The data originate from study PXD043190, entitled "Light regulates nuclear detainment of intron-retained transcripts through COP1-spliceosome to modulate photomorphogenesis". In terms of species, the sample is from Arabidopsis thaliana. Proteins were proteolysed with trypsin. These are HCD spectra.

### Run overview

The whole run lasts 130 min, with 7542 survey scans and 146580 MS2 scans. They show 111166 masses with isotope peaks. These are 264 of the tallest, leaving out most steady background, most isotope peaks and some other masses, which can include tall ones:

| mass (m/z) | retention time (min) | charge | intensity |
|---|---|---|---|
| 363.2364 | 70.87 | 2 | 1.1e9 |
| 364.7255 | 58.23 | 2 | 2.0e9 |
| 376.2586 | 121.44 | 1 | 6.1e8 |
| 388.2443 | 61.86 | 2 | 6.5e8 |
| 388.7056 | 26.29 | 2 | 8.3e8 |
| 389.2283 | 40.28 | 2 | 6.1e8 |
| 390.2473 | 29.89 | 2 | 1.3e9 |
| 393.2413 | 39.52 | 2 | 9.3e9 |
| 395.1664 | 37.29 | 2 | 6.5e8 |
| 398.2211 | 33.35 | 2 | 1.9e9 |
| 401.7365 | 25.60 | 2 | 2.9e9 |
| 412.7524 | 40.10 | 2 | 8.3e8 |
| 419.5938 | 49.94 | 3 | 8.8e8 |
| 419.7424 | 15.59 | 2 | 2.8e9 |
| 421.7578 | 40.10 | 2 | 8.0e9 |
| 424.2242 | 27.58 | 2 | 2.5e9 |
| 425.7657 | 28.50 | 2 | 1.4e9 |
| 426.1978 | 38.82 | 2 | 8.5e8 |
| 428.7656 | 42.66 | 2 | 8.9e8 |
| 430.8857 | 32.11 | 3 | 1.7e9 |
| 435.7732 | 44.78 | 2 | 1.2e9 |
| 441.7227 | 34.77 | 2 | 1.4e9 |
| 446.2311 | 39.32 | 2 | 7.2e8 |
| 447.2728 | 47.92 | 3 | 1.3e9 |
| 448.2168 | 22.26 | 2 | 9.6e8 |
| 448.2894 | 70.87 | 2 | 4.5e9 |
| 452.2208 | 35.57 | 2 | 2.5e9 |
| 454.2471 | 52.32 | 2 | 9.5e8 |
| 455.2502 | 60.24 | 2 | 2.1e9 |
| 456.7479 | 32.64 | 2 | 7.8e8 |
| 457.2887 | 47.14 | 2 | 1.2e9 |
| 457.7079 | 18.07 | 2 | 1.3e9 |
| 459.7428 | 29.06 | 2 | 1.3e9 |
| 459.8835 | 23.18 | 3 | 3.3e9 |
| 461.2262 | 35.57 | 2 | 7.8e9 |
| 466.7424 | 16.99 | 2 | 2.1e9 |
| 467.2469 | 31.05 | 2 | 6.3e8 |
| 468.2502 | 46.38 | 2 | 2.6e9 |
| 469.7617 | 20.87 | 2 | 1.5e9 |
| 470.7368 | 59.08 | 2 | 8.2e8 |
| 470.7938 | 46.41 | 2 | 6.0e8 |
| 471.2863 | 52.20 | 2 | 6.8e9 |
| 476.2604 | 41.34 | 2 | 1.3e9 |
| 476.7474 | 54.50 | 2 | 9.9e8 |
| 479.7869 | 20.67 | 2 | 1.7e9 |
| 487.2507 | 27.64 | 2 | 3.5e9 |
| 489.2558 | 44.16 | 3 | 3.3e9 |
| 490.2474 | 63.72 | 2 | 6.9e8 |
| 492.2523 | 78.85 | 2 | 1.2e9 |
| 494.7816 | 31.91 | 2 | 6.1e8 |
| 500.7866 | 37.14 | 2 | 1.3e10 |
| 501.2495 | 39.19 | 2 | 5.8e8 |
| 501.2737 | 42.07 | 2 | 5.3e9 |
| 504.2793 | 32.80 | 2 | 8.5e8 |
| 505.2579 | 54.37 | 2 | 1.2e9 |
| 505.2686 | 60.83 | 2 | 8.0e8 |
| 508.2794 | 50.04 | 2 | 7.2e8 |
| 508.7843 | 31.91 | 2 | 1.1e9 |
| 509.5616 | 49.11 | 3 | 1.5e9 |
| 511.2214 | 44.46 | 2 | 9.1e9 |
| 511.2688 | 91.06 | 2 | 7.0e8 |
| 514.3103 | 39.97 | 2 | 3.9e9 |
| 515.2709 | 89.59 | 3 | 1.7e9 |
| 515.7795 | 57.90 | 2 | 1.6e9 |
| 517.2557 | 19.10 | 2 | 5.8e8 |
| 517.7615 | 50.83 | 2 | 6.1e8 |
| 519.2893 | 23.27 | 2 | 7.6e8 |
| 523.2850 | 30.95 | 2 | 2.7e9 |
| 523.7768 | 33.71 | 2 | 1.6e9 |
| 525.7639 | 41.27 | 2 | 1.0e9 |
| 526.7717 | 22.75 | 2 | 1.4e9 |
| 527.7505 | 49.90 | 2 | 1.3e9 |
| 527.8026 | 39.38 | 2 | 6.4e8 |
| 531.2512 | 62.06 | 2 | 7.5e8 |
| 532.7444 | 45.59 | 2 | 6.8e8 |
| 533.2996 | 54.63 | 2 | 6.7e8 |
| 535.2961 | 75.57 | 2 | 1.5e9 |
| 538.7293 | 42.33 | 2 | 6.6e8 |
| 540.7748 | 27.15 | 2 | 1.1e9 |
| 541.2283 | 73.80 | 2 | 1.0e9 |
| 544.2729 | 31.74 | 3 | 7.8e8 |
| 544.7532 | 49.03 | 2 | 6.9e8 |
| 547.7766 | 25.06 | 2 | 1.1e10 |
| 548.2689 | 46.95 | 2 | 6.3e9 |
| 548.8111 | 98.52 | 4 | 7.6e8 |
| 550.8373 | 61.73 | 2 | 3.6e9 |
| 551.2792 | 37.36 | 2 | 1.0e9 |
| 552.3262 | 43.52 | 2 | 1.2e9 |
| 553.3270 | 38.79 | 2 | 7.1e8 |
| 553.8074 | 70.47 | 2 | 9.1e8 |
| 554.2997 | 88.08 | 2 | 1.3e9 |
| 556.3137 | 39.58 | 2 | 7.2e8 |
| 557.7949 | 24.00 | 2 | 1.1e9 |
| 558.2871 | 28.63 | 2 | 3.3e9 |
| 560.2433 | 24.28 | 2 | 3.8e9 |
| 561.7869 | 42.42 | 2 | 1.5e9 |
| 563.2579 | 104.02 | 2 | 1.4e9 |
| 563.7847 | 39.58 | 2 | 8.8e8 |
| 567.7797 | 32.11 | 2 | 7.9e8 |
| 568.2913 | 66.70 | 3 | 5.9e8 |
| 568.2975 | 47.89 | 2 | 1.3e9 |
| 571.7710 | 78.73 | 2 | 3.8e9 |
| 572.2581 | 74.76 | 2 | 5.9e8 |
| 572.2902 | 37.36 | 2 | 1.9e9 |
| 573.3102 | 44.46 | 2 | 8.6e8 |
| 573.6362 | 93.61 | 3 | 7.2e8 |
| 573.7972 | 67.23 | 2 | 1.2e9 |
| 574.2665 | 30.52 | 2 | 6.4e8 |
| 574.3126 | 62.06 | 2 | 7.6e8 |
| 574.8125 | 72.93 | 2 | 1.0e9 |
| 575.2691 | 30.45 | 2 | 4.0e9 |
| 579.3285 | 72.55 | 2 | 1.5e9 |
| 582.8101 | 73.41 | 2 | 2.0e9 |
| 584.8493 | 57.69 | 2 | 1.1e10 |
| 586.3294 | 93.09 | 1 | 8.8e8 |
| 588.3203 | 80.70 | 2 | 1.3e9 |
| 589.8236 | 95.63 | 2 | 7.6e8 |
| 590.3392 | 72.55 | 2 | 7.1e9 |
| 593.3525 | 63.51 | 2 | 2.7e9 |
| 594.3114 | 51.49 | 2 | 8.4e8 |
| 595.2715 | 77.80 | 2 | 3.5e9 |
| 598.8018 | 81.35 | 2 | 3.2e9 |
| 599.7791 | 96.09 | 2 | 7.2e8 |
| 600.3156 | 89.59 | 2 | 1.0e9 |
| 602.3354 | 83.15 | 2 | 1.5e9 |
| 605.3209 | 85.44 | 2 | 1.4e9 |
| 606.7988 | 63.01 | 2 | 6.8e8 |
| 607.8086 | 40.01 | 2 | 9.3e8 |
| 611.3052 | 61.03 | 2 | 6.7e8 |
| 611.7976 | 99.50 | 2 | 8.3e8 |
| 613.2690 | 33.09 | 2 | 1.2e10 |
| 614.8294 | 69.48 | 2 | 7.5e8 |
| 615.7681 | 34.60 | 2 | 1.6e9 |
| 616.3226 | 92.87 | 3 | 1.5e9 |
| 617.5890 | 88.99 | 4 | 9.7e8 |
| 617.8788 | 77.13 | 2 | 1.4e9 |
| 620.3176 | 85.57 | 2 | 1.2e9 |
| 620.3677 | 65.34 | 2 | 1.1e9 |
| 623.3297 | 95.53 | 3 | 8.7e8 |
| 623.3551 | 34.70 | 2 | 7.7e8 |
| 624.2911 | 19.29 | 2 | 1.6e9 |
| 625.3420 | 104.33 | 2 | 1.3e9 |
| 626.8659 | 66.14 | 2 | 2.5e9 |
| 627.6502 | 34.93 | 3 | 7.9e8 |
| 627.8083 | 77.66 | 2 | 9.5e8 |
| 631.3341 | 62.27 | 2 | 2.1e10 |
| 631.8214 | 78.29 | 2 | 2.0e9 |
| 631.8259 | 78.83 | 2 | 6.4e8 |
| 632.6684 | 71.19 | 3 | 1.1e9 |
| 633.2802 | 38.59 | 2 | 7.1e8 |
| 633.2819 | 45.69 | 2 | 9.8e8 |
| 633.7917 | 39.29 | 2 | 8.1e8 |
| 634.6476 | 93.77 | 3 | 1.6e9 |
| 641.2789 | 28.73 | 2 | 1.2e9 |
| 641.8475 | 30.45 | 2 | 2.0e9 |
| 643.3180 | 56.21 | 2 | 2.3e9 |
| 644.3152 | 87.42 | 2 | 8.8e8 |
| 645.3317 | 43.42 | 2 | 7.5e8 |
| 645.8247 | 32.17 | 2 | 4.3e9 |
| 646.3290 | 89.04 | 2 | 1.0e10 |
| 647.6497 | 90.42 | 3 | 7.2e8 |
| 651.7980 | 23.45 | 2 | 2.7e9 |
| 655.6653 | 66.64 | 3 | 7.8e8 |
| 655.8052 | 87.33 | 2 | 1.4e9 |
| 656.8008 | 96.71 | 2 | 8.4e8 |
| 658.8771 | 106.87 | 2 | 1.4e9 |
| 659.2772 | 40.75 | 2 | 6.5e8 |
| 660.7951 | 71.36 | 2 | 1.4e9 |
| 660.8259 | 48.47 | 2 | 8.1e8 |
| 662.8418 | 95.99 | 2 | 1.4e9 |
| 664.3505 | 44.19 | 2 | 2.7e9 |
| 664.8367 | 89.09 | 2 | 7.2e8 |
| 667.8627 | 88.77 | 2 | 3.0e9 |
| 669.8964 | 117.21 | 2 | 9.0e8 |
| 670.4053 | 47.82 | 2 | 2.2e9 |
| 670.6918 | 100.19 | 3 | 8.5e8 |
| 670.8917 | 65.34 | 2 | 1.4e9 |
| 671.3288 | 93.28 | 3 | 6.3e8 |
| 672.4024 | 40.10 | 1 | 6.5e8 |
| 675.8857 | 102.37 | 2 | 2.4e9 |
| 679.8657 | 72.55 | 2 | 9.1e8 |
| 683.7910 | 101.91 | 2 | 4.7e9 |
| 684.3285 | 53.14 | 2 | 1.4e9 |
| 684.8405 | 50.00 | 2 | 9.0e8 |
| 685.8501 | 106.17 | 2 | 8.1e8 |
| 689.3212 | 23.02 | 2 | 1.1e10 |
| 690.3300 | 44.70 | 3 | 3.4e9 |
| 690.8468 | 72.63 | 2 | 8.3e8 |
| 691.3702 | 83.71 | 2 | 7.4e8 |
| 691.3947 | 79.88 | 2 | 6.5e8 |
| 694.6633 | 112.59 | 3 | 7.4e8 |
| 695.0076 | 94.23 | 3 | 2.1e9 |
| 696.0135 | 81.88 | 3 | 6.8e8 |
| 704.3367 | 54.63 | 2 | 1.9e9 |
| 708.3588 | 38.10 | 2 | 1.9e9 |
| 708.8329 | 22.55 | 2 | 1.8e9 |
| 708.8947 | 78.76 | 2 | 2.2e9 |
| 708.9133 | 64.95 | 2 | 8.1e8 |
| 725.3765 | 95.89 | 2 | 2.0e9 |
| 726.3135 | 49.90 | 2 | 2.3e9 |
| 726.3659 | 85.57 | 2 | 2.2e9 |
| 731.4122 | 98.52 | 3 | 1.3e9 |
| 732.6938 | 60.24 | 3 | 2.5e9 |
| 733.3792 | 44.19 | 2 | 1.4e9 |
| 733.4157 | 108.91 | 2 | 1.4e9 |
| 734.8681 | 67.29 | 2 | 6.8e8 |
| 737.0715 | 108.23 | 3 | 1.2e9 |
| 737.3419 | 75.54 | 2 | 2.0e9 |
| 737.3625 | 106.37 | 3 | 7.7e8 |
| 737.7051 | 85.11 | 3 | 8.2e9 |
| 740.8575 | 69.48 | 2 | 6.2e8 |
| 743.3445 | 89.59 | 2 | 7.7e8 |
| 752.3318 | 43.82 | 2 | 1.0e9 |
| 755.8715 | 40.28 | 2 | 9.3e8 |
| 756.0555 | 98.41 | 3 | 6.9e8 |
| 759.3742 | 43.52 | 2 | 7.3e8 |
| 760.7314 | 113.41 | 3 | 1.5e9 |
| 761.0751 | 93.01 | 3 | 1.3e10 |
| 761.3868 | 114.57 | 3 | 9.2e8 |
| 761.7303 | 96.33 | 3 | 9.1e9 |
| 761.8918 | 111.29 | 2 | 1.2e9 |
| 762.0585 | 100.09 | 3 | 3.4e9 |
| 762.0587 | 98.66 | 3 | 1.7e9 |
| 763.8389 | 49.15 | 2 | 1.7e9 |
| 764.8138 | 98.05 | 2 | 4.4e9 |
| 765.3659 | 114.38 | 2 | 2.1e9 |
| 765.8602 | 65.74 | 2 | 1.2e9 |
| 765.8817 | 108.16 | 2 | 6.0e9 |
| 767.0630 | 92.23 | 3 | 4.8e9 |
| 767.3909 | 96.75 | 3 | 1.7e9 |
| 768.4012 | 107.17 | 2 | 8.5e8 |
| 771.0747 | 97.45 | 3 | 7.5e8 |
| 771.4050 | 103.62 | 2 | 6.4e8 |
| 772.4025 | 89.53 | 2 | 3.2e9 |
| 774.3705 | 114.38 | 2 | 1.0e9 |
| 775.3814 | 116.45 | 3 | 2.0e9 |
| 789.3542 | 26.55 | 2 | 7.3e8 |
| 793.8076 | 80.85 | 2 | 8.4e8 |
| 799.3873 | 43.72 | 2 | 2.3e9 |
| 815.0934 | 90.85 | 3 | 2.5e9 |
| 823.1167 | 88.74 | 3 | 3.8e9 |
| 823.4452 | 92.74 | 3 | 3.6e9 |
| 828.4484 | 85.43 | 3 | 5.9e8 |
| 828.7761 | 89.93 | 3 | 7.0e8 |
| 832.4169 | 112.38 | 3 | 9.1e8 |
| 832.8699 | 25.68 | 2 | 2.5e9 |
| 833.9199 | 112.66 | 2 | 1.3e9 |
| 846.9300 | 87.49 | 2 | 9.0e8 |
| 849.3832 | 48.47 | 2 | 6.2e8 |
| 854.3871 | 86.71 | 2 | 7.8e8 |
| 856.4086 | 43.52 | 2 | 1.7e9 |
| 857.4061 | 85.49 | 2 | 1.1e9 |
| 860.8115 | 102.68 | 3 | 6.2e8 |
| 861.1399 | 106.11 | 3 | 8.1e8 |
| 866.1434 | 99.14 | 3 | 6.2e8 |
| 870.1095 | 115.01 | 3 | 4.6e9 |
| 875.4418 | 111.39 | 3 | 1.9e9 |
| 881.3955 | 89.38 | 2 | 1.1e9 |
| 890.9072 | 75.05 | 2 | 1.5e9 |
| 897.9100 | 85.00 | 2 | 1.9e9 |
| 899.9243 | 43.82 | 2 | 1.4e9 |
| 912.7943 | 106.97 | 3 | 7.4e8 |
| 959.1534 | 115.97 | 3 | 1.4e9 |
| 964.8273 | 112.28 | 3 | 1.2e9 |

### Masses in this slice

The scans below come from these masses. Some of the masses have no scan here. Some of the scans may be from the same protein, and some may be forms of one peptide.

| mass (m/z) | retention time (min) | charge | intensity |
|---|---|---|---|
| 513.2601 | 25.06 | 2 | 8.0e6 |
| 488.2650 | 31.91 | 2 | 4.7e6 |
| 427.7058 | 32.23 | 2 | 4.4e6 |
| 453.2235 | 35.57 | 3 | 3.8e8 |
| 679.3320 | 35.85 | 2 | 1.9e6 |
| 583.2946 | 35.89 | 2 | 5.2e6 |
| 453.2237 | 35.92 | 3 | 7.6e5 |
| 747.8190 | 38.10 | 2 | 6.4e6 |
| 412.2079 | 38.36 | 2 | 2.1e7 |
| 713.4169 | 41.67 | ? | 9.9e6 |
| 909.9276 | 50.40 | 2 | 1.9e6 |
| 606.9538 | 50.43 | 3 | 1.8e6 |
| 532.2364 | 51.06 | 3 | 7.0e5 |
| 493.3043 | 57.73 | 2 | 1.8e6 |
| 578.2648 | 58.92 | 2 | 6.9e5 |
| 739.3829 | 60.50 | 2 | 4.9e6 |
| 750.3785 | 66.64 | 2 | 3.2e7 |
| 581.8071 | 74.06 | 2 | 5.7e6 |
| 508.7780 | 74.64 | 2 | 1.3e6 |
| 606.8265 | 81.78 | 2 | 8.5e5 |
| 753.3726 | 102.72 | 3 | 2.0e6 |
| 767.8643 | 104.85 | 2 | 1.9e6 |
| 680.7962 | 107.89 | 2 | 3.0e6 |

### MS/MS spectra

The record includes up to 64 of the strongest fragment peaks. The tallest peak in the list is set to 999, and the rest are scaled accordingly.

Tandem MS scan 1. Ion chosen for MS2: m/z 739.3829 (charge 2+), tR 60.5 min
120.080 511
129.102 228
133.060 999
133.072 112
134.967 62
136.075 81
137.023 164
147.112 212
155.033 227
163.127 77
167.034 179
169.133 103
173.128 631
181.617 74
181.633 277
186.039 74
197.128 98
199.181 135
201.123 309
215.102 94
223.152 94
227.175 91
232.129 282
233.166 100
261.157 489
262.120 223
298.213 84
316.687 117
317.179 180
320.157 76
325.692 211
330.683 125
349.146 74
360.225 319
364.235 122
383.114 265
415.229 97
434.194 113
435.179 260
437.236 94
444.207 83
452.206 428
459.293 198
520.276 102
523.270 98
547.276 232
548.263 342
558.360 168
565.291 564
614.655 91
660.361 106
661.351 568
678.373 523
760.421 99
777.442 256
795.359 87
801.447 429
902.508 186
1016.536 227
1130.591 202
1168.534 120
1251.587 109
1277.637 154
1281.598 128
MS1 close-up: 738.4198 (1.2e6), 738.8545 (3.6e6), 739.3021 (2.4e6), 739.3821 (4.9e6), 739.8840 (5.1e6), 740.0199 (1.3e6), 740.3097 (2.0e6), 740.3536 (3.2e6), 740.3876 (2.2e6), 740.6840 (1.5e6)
Proposed peptides:
#1 SIFNNTGGEVVVNK, 0.99
Identified fragments: 120.080 is imm. F, 129.102 is y1-H2O+, 147.112 is y1+, 173.128 is a2+, 201.123 is b2+, 261.157 is y2+, 298.213 is internal-VVV, 360.225 is y3+, 459.293 is y4+, 558.360 is y5+, 801.447 is y8+, 902.508 is y9+, 1016.536 is y10+, 1130.591 is y11+, 1277.637 is y12+

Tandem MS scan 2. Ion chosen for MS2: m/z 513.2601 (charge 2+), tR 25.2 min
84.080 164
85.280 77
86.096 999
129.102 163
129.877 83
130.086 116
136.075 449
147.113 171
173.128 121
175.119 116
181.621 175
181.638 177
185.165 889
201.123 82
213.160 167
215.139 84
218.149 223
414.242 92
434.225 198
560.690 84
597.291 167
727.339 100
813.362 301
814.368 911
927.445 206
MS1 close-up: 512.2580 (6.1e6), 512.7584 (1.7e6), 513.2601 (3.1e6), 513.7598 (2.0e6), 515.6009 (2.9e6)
Proposed peptides:
#1 VLSEYSEAK, 0.99
Identified fragments: 84.080 is imm. K-NH3, 86.096 is imm. L/I, 129.102 is y1-H2O+, 130.086 is y1-NH3+, 136.075 is imm. Y, 147.113 is y1+, 185.165 is a2+, 201.123 is y2-NH3+, 213.160 is b2+, 218.149 is y2+, 434.225 is y4+, 597.291 is y5+, 813.362 is y7+

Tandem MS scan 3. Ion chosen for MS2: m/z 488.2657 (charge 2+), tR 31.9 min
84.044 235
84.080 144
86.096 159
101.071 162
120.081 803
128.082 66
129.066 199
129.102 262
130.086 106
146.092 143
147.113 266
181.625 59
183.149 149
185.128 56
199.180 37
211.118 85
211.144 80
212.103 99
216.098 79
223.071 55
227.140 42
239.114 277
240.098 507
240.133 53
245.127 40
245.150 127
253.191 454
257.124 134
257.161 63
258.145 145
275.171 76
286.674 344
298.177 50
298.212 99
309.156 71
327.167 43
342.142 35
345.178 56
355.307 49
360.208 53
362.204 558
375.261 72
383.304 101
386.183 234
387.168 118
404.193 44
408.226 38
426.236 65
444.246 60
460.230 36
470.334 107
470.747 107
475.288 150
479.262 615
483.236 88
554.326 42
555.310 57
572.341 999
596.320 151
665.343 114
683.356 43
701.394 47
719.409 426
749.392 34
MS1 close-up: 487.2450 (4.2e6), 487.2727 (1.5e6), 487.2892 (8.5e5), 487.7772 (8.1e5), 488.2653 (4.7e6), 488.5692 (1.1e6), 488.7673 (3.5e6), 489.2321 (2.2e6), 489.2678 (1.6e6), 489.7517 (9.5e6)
Proposed peptides:
#1 QQFPISQK, 0.99
Identified fragments: 84.044 is imm. Q-NH3, 84.080 is imm. K-NH3, 86.096 is imm. L/I, 101.071 is a1+, 120.081 is imm. F, 129.102 is y1-H2O+, 130.086 is y1-NH3+, 147.113 is y1+, 183.149 is internal-PI-CO, 211.144 is internal-PI, 216.098 is internal-SQ, 239.114 is b2-H2O+, 240.098 is b2-NH3+, 245.127 is internal-FP, 257.124 is b2+, 257.161 is y2-H2O+, 258.145 is y2-NH3+, 275.171 is y2+, 286.674 is y5++, 298.177 is internal-PIS, 345.178 is y3-NH3+, 360.208 is y6++, 362.204 is y3+, 386.183 is b3-H2O+, 387.168 is b3-NH3+, 404.193 is b3+, 426.236 is internal-PISQ, 475.288 is y4+, 479.262 is precursor-H2O++, 483.236 is b4-H2O+, 554.326 is y5-H2O+, 555.310 is y5-NH3+, 572.341 is y5+, 596.320 is b5-H2O+, 683.356 is b6-H2O+, 701.394 is y6-H2O+, 719.409 is y6+

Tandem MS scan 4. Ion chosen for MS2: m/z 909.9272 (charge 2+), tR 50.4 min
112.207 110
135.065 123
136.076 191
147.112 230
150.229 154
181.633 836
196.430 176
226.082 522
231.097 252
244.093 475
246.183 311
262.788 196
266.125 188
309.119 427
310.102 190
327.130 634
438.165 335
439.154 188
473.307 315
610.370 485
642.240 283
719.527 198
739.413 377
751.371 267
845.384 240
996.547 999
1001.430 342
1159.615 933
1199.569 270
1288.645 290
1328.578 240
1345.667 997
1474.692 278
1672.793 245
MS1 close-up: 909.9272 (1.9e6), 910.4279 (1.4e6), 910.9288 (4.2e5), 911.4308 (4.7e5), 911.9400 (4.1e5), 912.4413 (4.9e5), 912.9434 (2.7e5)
Proposed peptides:
#1 ENTEGEYSGLEHQVVK, 0.99
Identified fragments: 136.076 is imm. Y, 147.112 is y1+, 226.082 is b2-H2O+, 231.097 is internal-TE, 244.093 is b2+, 246.183 is y2+, 266.125 is internal-HQ, 327.130 is b3-H2O+, 473.307 is y4+, 610.370 is y5+, 642.240 is b6-H2O+, 739.413 is y6+, 996.547 is y9+, 1159.615 is y10+, 1288.645 is y11+, 1345.667 is y12+, 1474.692 is y13+, 1672.793 is y15-NH3+

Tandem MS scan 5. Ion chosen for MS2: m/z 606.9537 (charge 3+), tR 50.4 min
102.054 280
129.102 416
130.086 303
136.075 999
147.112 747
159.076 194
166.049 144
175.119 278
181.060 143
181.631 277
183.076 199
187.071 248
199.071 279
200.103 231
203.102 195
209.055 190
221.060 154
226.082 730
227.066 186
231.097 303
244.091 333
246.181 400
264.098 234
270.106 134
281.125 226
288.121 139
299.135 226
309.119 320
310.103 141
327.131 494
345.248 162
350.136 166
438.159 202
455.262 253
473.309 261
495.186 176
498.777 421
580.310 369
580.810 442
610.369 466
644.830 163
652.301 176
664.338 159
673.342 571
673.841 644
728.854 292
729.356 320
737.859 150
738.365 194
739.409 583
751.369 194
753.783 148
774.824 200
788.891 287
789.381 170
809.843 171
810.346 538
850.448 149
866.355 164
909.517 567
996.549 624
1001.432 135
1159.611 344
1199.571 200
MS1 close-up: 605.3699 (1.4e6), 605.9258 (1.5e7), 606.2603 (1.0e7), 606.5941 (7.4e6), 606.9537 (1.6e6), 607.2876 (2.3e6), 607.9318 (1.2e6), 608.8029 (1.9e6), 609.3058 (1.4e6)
Same neutral mass as scan 4, at another charge and at about the same time. Recurring here: scan 4's b2+, y1+, y2+, y4+, y5+, y6+, y9+ and y10+.
Proposed peptides:
#1 ENTEGEYSGLEHQVVK, 0.99
Identified fragments: 102.054 is a1+, 129.102 is y1-H2O+, 130.086 is y1-NH3+, 136.075 is imm. Y, 147.112 is y1+, 159.076 is internal-EG-CO, 187.071 is internal-EG, 203.102 is internal-TE-CO, 226.082 is b2-H2O+, 227.066 is b2-NH3+, 231.097 is internal-TE, 244.091 is b2+, 246.181 is y2+, 270.106 is internal-TEG-H2O, 288.121 is internal-TEG, 327.131 is b3-H2O+, 345.248 is y3+, 350.136 is internal-GEY, 455.262 is y8++, 473.309 is y4+, 498.777 is y9++, 580.310 is y10++, 580.810 is y10++ 13C, 610.369 is y5+, 644.830 is y11++, 664.338 is y12-H2O++, 673.342 is y12++, 673.841 is y12++ 13C, 728.854 is y13-H2O++, 729.356 is y13-NH3++, 737.859 is y13++, 738.365 is y13++ 13C, 739.409 is y6+, 909.517 is y8+, 996.549 is y9+, 1159.611 is y10+

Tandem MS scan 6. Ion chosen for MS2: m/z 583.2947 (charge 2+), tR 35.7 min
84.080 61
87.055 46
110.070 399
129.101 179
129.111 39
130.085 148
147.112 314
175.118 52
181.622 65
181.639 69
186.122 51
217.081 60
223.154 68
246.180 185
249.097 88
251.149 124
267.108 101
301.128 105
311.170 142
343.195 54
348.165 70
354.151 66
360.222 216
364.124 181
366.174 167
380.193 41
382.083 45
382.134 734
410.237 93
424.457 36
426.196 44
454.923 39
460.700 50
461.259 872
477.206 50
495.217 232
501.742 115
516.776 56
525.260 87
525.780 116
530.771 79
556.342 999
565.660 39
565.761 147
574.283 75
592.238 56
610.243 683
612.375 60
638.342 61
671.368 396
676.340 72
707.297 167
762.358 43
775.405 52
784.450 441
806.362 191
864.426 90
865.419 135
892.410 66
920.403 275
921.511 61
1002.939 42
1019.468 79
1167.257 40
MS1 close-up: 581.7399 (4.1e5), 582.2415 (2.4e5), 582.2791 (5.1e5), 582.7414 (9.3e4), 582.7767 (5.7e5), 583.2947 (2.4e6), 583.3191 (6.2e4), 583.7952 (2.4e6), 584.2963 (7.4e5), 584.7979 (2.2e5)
Proposed peptides:
#1 DEHLDPVNVK, 0.99
Identified fragments: 84.080 is imm. K-NH3, 87.055 is imm. N, 110.070 is imm. H, 129.101 is y1-H2O+, 130.085 is y1-NH3+, 147.112 is y1+, 217.081 is a2+, 223.154 is internal-HL-CO, 246.180 is y2+, 249.097 is internal-EH-H2O, 251.149 is internal-HL, 267.108 is internal-EH, 311.170 is internal-PVN, 343.195 is y3-NH3+, 354.151 is b6++, 360.222 is y3+, 364.124 is b3-H2O+, 366.174 is internal-HLD, 380.193 is internal-EHL, 382.134 is b3+, 410.237 is internal-PVNV, 426.196 is internal-DPVN, 461.259 is y8++, 477.206 is b4-H2O+, 495.217 is b4+, 516.776 is y9-H2O++, 525.780 is y9++, 556.342 is y5+, 574.283 is precursor-H2O++, 592.238 is b5-H2O+, 610.243 is b5+, 671.368 is y6+, 707.297 is b6+, 784.450 is y7+, 806.362 is b7+, 892.410 is a8+, 920.403 is b8+, 921.511 is y8+, 1019.468 is b9+

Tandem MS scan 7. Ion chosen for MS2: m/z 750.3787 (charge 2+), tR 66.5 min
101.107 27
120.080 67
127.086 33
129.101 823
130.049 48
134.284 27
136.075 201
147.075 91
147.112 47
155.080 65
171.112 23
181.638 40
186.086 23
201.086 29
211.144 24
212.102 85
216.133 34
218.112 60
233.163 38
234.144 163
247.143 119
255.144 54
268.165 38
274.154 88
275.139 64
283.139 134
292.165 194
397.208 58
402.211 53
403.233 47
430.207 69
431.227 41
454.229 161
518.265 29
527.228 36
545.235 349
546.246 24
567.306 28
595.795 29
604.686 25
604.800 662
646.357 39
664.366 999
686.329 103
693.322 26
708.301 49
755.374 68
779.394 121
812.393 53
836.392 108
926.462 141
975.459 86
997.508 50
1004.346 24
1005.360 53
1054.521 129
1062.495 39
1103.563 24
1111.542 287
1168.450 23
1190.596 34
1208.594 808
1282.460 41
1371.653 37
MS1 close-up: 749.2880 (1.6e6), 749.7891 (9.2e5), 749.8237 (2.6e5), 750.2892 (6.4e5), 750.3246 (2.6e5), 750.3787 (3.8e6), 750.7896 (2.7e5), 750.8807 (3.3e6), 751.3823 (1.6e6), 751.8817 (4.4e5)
Proposed peptides:
#1 KYPGGAFDPLGYSK, 0.99
Identified fragments: 101.107 is a1+, 120.080 is imm. F, 127.086 is internal-PG-CO, 129.101 is y1-H2O+, 136.075 is imm. Y, 147.112 is y1+, 155.080 is internal-PG, 171.112 is internal-LG, 186.086 is internal-GGA, 211.144 is internal-PL, 212.102 is internal-PGG, 216.133 is y2-H2O+, 234.144 is y2+, 268.165 is internal-PLG, 274.154 is b2-H2O+, 275.139 is b2-NH3+, 283.139 is internal-PGGA, 292.165 is b2+, 397.208 is y3+, 430.207 is internal-PGGAF, 431.227 is internal-PLGY, 454.229 is y4+, 545.235 is internal-PGGAFD, 567.306 is y5+, 595.795 is y12-H2O++, 604.800 is y12++, 646.357 is y6-H2O+, 664.366 is y6+, 686.329 is y13++, 779.394 is y7+, 836.392 is b8+, 926.462 is y8+, 997.508 is y9+, 1054.521 is y10+, 1103.563 is b11+, 1111.542 is y11+, 1190.596 is y12-H2O+, 1208.594 is y12+, 1371.653 is y13+

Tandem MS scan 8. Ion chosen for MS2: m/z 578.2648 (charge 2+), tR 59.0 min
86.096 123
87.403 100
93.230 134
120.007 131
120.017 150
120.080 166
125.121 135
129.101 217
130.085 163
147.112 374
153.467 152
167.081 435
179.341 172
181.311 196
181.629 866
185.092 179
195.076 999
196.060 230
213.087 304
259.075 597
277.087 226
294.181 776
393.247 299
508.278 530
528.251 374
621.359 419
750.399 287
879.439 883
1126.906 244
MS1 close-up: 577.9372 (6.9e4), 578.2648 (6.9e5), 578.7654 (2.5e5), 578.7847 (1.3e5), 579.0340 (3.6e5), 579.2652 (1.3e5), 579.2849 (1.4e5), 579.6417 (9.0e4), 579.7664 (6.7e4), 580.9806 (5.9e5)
Proposed peptides:
#1 EM[+15.9949]EEIDVFK, 0.99
Identified fragments: 86.096 is imm. L/I, 120.080 is imm. F, 129.101 is y1-H2O+, 130.085 is y1-NH3+, 147.112 is y1+, 213.087 is b2-CH4SO+, 259.075 is b2-H2O+, 277.087 is b2+, 294.181 is y2+, 393.247 is y3+, 508.278 is y4+, 621.359 is y5+, 750.399 is y6+, 879.439 is y7+

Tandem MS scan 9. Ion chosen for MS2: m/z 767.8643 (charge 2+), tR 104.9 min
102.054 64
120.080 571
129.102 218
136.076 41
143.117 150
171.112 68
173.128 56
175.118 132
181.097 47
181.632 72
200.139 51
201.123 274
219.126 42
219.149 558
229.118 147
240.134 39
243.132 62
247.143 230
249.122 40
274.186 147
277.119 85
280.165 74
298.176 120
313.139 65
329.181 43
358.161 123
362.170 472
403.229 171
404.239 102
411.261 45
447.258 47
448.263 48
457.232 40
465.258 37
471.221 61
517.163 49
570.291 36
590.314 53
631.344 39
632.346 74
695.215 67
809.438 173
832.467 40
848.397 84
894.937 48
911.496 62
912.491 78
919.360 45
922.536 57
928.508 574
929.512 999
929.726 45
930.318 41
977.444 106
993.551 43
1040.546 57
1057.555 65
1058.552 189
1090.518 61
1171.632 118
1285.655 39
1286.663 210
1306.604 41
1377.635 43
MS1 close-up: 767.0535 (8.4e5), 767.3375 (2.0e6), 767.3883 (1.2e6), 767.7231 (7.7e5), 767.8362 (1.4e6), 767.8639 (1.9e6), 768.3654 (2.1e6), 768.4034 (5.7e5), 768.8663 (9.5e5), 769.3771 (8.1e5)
Proposed peptides: no confident match

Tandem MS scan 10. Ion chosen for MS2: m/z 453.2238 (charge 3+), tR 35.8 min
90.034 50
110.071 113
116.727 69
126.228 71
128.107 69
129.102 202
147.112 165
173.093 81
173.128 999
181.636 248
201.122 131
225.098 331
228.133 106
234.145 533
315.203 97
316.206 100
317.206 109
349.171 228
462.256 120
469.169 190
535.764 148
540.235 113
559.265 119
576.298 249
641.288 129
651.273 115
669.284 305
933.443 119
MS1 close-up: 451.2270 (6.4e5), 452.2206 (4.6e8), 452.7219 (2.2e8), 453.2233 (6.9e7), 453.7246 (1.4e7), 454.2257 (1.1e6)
Proposed peptides:
#1 SLSHDEINLDSK, 0.99
Identified fragments: 110.071 is imm. H, 129.102 is y1-H2O+, 147.112 is y1+, 173.128 is a2+, 201.122 is b2+, 225.098 is internal-SH, 228.133 is internal-IN, 234.145 is y2+, 349.171 is y3+, 462.256 is y4+, 469.169 is internal-SHDE, 535.764 is y9++, 540.235 is b5+, 559.265 is y5-NH3+, 576.298 is y5+, 641.288 is a6+, 651.273 is b6-H2O+, 669.284 is b6+, 933.443 is y8+

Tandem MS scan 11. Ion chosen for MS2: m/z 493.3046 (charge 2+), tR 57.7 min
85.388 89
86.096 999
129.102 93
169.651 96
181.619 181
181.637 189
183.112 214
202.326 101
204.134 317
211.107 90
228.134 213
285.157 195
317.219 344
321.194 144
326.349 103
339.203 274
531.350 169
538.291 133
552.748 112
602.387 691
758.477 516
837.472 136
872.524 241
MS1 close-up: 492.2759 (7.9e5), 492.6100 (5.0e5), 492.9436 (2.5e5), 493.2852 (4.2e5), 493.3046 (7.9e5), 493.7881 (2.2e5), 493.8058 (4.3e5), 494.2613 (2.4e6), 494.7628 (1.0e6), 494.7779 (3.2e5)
Proposed peptides:
#1 LNGVATIIGK, 0.99
Identified fragments: 86.096 is imm. L/I, 129.102 is y1-H2O+, 204.134 is y2+, 211.107 is b2-NH3+, 228.134 is b2+, 285.157 is b3+, 317.219 is y3+, 531.350 is y5+, 602.387 is y6+, 758.477 is y8+, 872.524 is y9+

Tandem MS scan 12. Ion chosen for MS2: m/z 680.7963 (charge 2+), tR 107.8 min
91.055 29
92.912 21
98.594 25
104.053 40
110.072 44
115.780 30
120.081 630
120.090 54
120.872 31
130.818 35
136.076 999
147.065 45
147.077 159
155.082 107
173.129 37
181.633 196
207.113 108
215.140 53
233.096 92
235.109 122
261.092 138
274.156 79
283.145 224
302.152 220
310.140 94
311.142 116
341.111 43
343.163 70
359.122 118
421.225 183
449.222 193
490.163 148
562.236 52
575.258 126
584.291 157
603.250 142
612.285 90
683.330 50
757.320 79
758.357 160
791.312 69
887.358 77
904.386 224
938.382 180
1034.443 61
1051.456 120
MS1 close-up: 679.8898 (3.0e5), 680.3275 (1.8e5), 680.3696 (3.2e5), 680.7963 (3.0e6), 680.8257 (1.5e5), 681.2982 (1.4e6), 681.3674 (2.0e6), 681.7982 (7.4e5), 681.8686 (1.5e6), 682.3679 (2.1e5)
Proposed peptides:
#1 MENDLPGFFYAG, 0.99
Identified fragments: 104.053 is imm. M, 120.081 is imm. F, 136.076 is imm. Y, 147.077 is y2+, 155.082 is internal-PG, 207.113 is internal-YA-CO, 233.096 is a2+, 235.109 is internal-YA, 261.092 is b2+, 283.145 is internal-FY-CO, 302.152 is internal-PGF, 310.140 is y3+, 311.142 is internal-FY, 341.111 is internal-END-H2O, 343.163 is internal-NDL, 359.122 is internal-END, 449.222 is internal-PGFF, 490.163 is b4+, 603.250 is b5+, 612.285 is internal-PGFFY, 757.320 is b7+, 758.357 is y7+, 887.358 is b8-NH3+, 904.386 is b8+, 1034.443 is b9-NH3+, 1051.456 is b9+

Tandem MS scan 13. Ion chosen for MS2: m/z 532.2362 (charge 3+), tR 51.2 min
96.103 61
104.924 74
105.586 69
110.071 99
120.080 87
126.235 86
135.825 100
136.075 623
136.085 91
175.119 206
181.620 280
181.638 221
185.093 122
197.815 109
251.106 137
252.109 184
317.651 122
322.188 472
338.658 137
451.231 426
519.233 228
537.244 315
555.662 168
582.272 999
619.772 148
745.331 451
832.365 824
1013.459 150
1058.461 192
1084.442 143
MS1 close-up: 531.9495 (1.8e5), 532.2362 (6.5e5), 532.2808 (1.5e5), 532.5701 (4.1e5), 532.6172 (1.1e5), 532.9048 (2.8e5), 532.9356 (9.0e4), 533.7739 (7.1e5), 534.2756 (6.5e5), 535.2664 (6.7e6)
Proposed peptides:
#1 SPNHTPESYMEFR, 0.99
Identified fragments: 110.071 is imm. H, 120.080 is imm. F, 136.075 is imm. Y, 175.119 is y1+, 185.093 is b2+, 252.109 is internal-NH, 317.651 is b6++, 322.188 is y2+, 451.231 is y3+, 519.233 is b5-H2O+, 537.244 is b5+, 582.272 is y4+, 745.331 is y5+, 832.365 is y6+, 1058.461 is y8+

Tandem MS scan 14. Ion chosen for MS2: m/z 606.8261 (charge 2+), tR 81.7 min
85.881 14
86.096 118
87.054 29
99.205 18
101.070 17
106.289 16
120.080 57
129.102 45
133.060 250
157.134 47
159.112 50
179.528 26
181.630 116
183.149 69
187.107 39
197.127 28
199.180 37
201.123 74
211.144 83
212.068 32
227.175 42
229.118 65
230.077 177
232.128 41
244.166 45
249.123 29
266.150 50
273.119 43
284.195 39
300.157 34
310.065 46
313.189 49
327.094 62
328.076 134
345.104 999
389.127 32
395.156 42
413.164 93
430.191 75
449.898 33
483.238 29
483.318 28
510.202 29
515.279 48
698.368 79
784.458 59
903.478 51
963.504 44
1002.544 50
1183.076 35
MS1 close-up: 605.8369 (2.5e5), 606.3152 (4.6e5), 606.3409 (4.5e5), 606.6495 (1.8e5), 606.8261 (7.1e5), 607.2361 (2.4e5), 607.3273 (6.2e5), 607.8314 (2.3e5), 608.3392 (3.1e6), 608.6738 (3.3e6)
Proposed peptides:
#1 LLGVEGEPVSVN, 0.80
Identified fragments: 86.096 is imm. L/I, 87.054 is imm. N, 133.060 is y1+, 199.180 is a2+, 227.175 is b2+, 232.128 is y2+, 284.195 is b3+, 515.279 is y5+, 698.368 is b7+, 963.504 is b10-H2O+

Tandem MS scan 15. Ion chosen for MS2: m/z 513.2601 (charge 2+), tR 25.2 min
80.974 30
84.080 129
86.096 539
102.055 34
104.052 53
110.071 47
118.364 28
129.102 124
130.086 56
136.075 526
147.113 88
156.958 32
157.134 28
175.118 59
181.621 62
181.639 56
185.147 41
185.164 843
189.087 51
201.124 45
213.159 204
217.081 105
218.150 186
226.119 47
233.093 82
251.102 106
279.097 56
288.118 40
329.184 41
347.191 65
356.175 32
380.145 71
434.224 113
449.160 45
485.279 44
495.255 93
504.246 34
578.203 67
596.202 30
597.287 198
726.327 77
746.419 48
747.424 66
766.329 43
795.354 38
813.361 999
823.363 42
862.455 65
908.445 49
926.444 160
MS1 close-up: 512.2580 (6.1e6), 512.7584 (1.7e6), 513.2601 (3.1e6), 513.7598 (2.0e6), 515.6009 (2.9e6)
Same precursor as scan 2 and at about the same time. The peaks in common include scan 2's b2+, y1+, y2+, y4+, y5+ and y7+.
Proposed peptides:
#1 VLSEYSEAK, 0.99
Identified fragments: 84.080 is imm. K-NH3, 86.096 is imm. L/I, 102.055 is imm. E, 129.102 is y1-H2O+, 130.086 is y1-NH3+, 136.075 is imm. Y, 147.113 is y1+, 185.164 is a2+, 189.087 is internal-SE-CO, 201.124 is y2-NH3+, 213.159 is b2+, 217.081 is internal-SE, 218.150 is y2+, 233.093 is internal-YS-H2O, 251.102 is internal-YS, 288.118 is internal-SEA, 329.184 is y3-H2O+, 347.191 is y3+, 380.145 is internal-SEY, 434.224 is y4+, 597.287 is y5+, 726.327 is y6+, 795.354 is y7-H2O+, 813.361 is y7+, 926.444 is y8+

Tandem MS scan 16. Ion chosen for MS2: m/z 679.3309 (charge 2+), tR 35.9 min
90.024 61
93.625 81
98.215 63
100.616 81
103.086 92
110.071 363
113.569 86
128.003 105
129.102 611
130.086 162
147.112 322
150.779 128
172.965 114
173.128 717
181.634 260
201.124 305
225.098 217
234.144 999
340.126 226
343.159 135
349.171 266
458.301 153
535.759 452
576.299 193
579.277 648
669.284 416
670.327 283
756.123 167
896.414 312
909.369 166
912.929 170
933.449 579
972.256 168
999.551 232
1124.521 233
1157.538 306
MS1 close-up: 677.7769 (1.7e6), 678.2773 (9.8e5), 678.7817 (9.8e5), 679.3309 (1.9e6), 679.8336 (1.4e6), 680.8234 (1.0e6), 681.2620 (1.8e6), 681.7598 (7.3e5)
The same neutral mass as scan 10, at another charge and at about the same time. Shared peaks include scan 10's b2+, b6+, y1+, y2+, y3+, y5+, y8+ and y9++.
Proposed peptides:
#1 SLSHDEINLDSK, 0.99
Identified fragments: 110.071 is imm. H, 129.102 is y1-H2O+, 130.086 is y1-NH3+, 147.112 is y1+, 173.128 is a2+, 201.124 is b2+, 225.098 is internal-SH, 234.144 is y2+, 340.126 is internal-SHD, 343.159 is internal-NLD, 349.171 is y3+, 535.759 is y9++, 576.299 is y5+, 579.277 is y10++, 669.284 is b6+, 670.327 is precursor-H2O++, 896.414 is b8+, 933.449 is y8+, 1124.521 is b10+, 1157.538 is y10+

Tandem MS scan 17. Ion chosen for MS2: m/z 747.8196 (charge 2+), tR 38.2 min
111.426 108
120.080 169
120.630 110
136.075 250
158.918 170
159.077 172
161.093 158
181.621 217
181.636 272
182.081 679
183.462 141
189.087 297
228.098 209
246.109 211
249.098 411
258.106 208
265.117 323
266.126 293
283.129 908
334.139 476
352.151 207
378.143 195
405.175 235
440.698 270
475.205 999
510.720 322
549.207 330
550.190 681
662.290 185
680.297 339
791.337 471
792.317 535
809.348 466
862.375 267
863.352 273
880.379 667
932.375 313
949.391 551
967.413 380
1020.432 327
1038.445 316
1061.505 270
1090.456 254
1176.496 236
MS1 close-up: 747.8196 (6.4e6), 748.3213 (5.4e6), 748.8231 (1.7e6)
Proposed peptides:
#1 QHEGDLEASASSTY, 0.99
Identified fragments: 136.075 is imm. Y, 159.077 is internal-AS, 161.093 is internal-ST-CO, 182.081 is y1+, 189.087 is internal-ST, 228.098 is internal-SAS-H2O, 246.109 is internal-SAS, 249.098 is b2-NH3+, 265.117 is y2-H2O+, 266.126 is b2+, 283.129 is y2+, 352.151 is y3-H2O+, 378.143 is b3-NH3+, 405.175 is b7++, 440.698 is b8++, 475.205 is b9-H2O++, 510.720 is b10-H2O++, 549.207 is b5-H2O+, 550.190 is b5-NH3+, 662.290 is b6-H2O+, 680.297 is b6+, 791.337 is b7-H2O+, 792.317 is b7-NH3+, 809.348 is b7+, 862.375 is b8-H2O+, 863.352 is b8-NH3+, 880.379 is b8+, 949.391 is b9-H2O+, 967.413 is b9+, 1020.432 is b10-H2O+, 1038.445 is b10+

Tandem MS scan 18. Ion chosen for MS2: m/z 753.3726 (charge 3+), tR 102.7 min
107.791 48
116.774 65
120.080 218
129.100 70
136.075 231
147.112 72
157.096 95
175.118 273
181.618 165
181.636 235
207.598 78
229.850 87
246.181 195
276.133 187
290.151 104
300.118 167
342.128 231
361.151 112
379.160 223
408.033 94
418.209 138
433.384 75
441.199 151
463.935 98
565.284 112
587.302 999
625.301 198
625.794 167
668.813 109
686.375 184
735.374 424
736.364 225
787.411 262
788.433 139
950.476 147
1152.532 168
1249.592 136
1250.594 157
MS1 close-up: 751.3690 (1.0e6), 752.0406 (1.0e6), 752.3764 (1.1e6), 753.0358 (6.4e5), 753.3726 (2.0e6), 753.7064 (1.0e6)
Proposed peptides:
#1 AAFQFISGVSPSDYTVPEDVK isolated at M+1, 0.99
Identified fragments: 120.080 is imm. F, 129.100 is y1-H2O+, 136.075 is imm. Y, 147.112 is y1+, 157.096 is internal-GV, 246.181 is y2+, 276.133 is internal-FQ, 290.151 is b3+, 300.118 is internal-PSD, 342.128 is internal-PED, 418.209 is b4+, 441.199 is internal-VPED, 565.284 is b5+, 587.302 is y5+, 625.301 is y11++, 668.813 is y12++, 686.375 is y6+, 787.411 is y7+, 950.476 is y8+, 1152.532 is y10+, 1249.592 is y11+, 1250.594 is y11+ 13C

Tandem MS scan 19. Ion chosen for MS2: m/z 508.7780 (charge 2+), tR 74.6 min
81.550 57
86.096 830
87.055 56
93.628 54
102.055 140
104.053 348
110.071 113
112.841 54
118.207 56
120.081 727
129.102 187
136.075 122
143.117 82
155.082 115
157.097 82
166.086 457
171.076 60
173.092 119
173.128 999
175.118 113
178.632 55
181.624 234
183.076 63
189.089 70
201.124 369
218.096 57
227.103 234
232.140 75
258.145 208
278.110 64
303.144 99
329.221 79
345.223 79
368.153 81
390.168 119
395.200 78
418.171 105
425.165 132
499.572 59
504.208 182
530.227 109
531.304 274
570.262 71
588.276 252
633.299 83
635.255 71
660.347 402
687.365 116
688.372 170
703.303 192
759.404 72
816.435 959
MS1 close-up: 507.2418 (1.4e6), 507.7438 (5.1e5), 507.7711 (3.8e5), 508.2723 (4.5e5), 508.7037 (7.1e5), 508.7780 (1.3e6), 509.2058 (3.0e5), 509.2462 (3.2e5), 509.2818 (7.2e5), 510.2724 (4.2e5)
Proposed peptides:
#1 SLGVEWIGR, 0.99
Identified fragments: 86.096 is imm. L/I, 102.055 is imm. E, 129.102 is internal-GV-CO, 157.097 is internal-GV, 173.128 is a2+, 175.118 is y1+, 201.124 is b2+, 232.140 is y2+, 258.145 is b3+, 345.223 is y3+, 531.304 is y4+, 660.347 is y5+, 759.404 is y6+, 816.435 is y7+

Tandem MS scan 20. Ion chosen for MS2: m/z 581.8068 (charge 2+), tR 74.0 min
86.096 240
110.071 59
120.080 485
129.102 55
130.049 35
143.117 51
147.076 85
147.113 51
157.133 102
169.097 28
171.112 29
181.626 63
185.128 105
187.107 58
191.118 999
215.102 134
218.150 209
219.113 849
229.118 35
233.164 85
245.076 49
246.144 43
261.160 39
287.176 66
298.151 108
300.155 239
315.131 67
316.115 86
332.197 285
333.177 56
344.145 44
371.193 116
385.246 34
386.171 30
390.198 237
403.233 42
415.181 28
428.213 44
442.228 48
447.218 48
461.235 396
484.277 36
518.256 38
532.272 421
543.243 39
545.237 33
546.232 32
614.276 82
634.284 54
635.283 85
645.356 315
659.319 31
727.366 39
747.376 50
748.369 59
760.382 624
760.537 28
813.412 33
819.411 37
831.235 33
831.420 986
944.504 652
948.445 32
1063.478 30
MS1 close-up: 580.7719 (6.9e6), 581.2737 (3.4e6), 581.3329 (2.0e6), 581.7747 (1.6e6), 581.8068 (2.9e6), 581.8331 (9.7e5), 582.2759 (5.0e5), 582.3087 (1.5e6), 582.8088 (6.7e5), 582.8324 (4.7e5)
Proposed peptides:
#1 AFLADLAAGDAK, 0.99
Identified fragments: 86.096 is imm. L/I, 120.080 is imm. F, 129.102 is y1-H2O+, 147.113 is y1+, 157.133 is internal-LA-CO, 185.128 is internal-LA, 191.118 is a2+, 218.150 is y2+, 219.113 is b2+, 229.118 is internal-DL, 233.164 is internal-FL-CO, 261.160 is internal-FL, 300.155 is internal-LAD, 315.131 is internal-AAGD, 332.197 is b3+, 333.177 is y3+, 371.193 is internal-ADLA, 390.198 is y4+, 403.233 is b4+, 461.235 is y5+, 518.256 is b5+, 532.272 is y6+, 645.356 is y7+, 760.382 is y8+, 813.412 is y9-H2O+, 831.420 is y9+, 944.504 is y10+

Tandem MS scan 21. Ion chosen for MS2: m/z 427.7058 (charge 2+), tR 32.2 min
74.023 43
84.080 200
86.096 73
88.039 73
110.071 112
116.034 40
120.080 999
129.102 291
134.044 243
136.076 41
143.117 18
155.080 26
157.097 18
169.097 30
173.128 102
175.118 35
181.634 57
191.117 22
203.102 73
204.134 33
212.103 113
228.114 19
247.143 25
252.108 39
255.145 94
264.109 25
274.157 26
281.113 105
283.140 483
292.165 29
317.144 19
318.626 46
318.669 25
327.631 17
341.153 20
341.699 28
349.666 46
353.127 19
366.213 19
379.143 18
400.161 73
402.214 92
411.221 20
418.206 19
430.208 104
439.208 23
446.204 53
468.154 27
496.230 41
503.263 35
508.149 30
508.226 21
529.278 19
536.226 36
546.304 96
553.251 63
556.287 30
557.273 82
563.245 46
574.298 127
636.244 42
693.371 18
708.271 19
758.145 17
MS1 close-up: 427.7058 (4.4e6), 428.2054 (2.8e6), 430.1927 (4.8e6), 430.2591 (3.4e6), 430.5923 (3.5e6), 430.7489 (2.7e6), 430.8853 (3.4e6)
Against scan 7, the neutral mass is about 645.35 Da lighter. The peaks in common include scan 7's b2+. Moved by the same mass: scan 7's y7+ to 134.044 (y1+ here), y8+ to 281.113 (y2+ here), y12+ to 563.245 (y6+ here).
Proposed peptides:
#1 KYPGGAFD, 0.95
Identified fragments: 84.080 is imm. K-NH3, 88.039 is imm. D, 116.034 is y1-H2O+, 120.080 is imm. F, 134.044 is y1+, 136.076 is imm. Y, 212.103 is internal-PGG, 274.157 is b2-H2O+, 281.113 is y2+, 283.140 is internal-PGGA, 292.165 is b2+, 430.208 is internal-PGGAF, 503.263 is b5+, 546.304 is a6+, 556.287 is b6-H2O+, 557.273 is b6-NH3+, 563.245 is y6+, 574.298 is b6+

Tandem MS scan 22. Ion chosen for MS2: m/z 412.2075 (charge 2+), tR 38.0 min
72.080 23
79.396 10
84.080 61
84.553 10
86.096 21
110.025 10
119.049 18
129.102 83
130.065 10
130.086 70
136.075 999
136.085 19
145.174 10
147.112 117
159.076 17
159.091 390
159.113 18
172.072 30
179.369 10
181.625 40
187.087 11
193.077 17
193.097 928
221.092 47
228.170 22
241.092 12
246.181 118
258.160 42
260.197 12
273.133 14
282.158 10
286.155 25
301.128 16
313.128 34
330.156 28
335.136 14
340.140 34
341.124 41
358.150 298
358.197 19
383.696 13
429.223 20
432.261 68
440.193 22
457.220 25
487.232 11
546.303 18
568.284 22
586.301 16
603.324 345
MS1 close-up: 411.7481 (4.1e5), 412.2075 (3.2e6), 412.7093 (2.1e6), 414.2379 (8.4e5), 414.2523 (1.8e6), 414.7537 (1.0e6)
Proposed peptides:
#1 GYGNWVK, 0.99
Identified fragments: 72.080 is imm. V, 84.080 is imm. K-NH3, 129.102 is y1-H2O+, 130.086 is y1-NH3+, 136.075 is imm. Y, 147.112 is y1+, 159.091 is imm. W, 172.072 is internal-GN, 193.097 is a2+, 221.092 is b2+, 228.170 is y2-H2O+, 246.181 is y2+, 258.160 is internal-WV-CO, 273.133 is internal-NW-CO, 286.155 is internal-WV, 301.128 is internal-NW, 335.136 is internal-YGN, 358.150 is internal-GNW, 383.696 is y6++, 432.261 is y3+, 457.220 is internal-GNWV, 546.303 is y4+, 586.301 is y5-NH3+, 603.324 is y5+

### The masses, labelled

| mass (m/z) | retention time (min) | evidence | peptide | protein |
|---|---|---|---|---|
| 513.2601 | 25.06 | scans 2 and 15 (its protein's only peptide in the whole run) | VLSEYSEAK | PP4R2L (rests on one peptide) |
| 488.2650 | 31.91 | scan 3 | QQFPISQK | PPOX2 |
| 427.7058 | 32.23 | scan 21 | KYPGGAFD | LHCA1 |
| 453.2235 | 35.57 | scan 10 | SLSHDEINLDSK | PPOX2 |
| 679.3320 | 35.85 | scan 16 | SLSHDEINLDSK | PPOX2 |
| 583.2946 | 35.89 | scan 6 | DEHLDPVNVK | At3g22845 |
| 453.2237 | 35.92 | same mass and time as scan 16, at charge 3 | SLSHDEINLDSK | PPOX2 |
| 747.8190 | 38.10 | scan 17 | QHEGDLEASASSTY | RPP3B |
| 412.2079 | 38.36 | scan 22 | GYGNWVK | LHCA1 |
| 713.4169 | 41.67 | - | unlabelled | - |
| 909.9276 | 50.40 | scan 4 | ENTEGEYSGLEHQVVK | IDH6 |
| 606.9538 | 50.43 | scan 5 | ENTEGEYSGLEHQVVK | IDH6 |
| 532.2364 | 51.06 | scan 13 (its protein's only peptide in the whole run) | SPNHTPESYMEFR | SWI3C (rests on one peptide) |
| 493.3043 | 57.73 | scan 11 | LNGVATIIGK | ACA2 (or a close relative) |
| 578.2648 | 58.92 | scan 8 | EM[+15.9949]EEIDVFK | ACA2 (or a close relative) |
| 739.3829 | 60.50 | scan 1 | SIFNNTGGEVVVNK | ACA2 |
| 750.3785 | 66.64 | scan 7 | KYPGGAFDPLGYSK | LHCA1 |
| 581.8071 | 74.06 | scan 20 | AFLADLAAGDAK | SUC1 (or a close relative) |
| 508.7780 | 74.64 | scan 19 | SLGVEWIGR | SUC1 (or a close relative) |
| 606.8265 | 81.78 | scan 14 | LLGVEGEPVSVN (uncertain) | PPOX2, if the peptide is right |
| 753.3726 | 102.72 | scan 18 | AAFQFISGVSPSDYTVPEDVK isolated at M+1 | ACA2 |
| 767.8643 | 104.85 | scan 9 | unlabelled | - |
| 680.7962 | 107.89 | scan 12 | MENDLPGFFYAG | PPOX2 |

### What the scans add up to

- Scans 1, 8, 11 and 18: 4 peptides of Calcium-transporting ATPase 2, plasma membrane-type (ACA2, O81108). These scans cover residues 70-90, 348-357, 500-513 and 944-952 of its 1014 residues. 2 of the peptides could also come from a close relative.
- Scans 3, 10, 12 and 16: 3 peptides of Protoporphyrinogen oxidase 2, chloroplastic/mitochondrial (PPOX2, Q8S9J1). These scans cover residues 92-99, 256-267 and 458-469 of its 508 residues. Scan 14 may belong here too.
- Scans 7, 21 and 22: 3 peptides of Chlorophyll a-b binding protein 6, chloroplastic (LHCA1, Q01667). These scans cover residues 108-114 and 166-179 of its 241 residues.
- Scans 19 and 20: 2 peptides of Sucrose transport protein SUC1 (SUC1, Q39232). These scans cover residues 164-175 and 349-357 of its 513 residues. Each could also come from a close relative.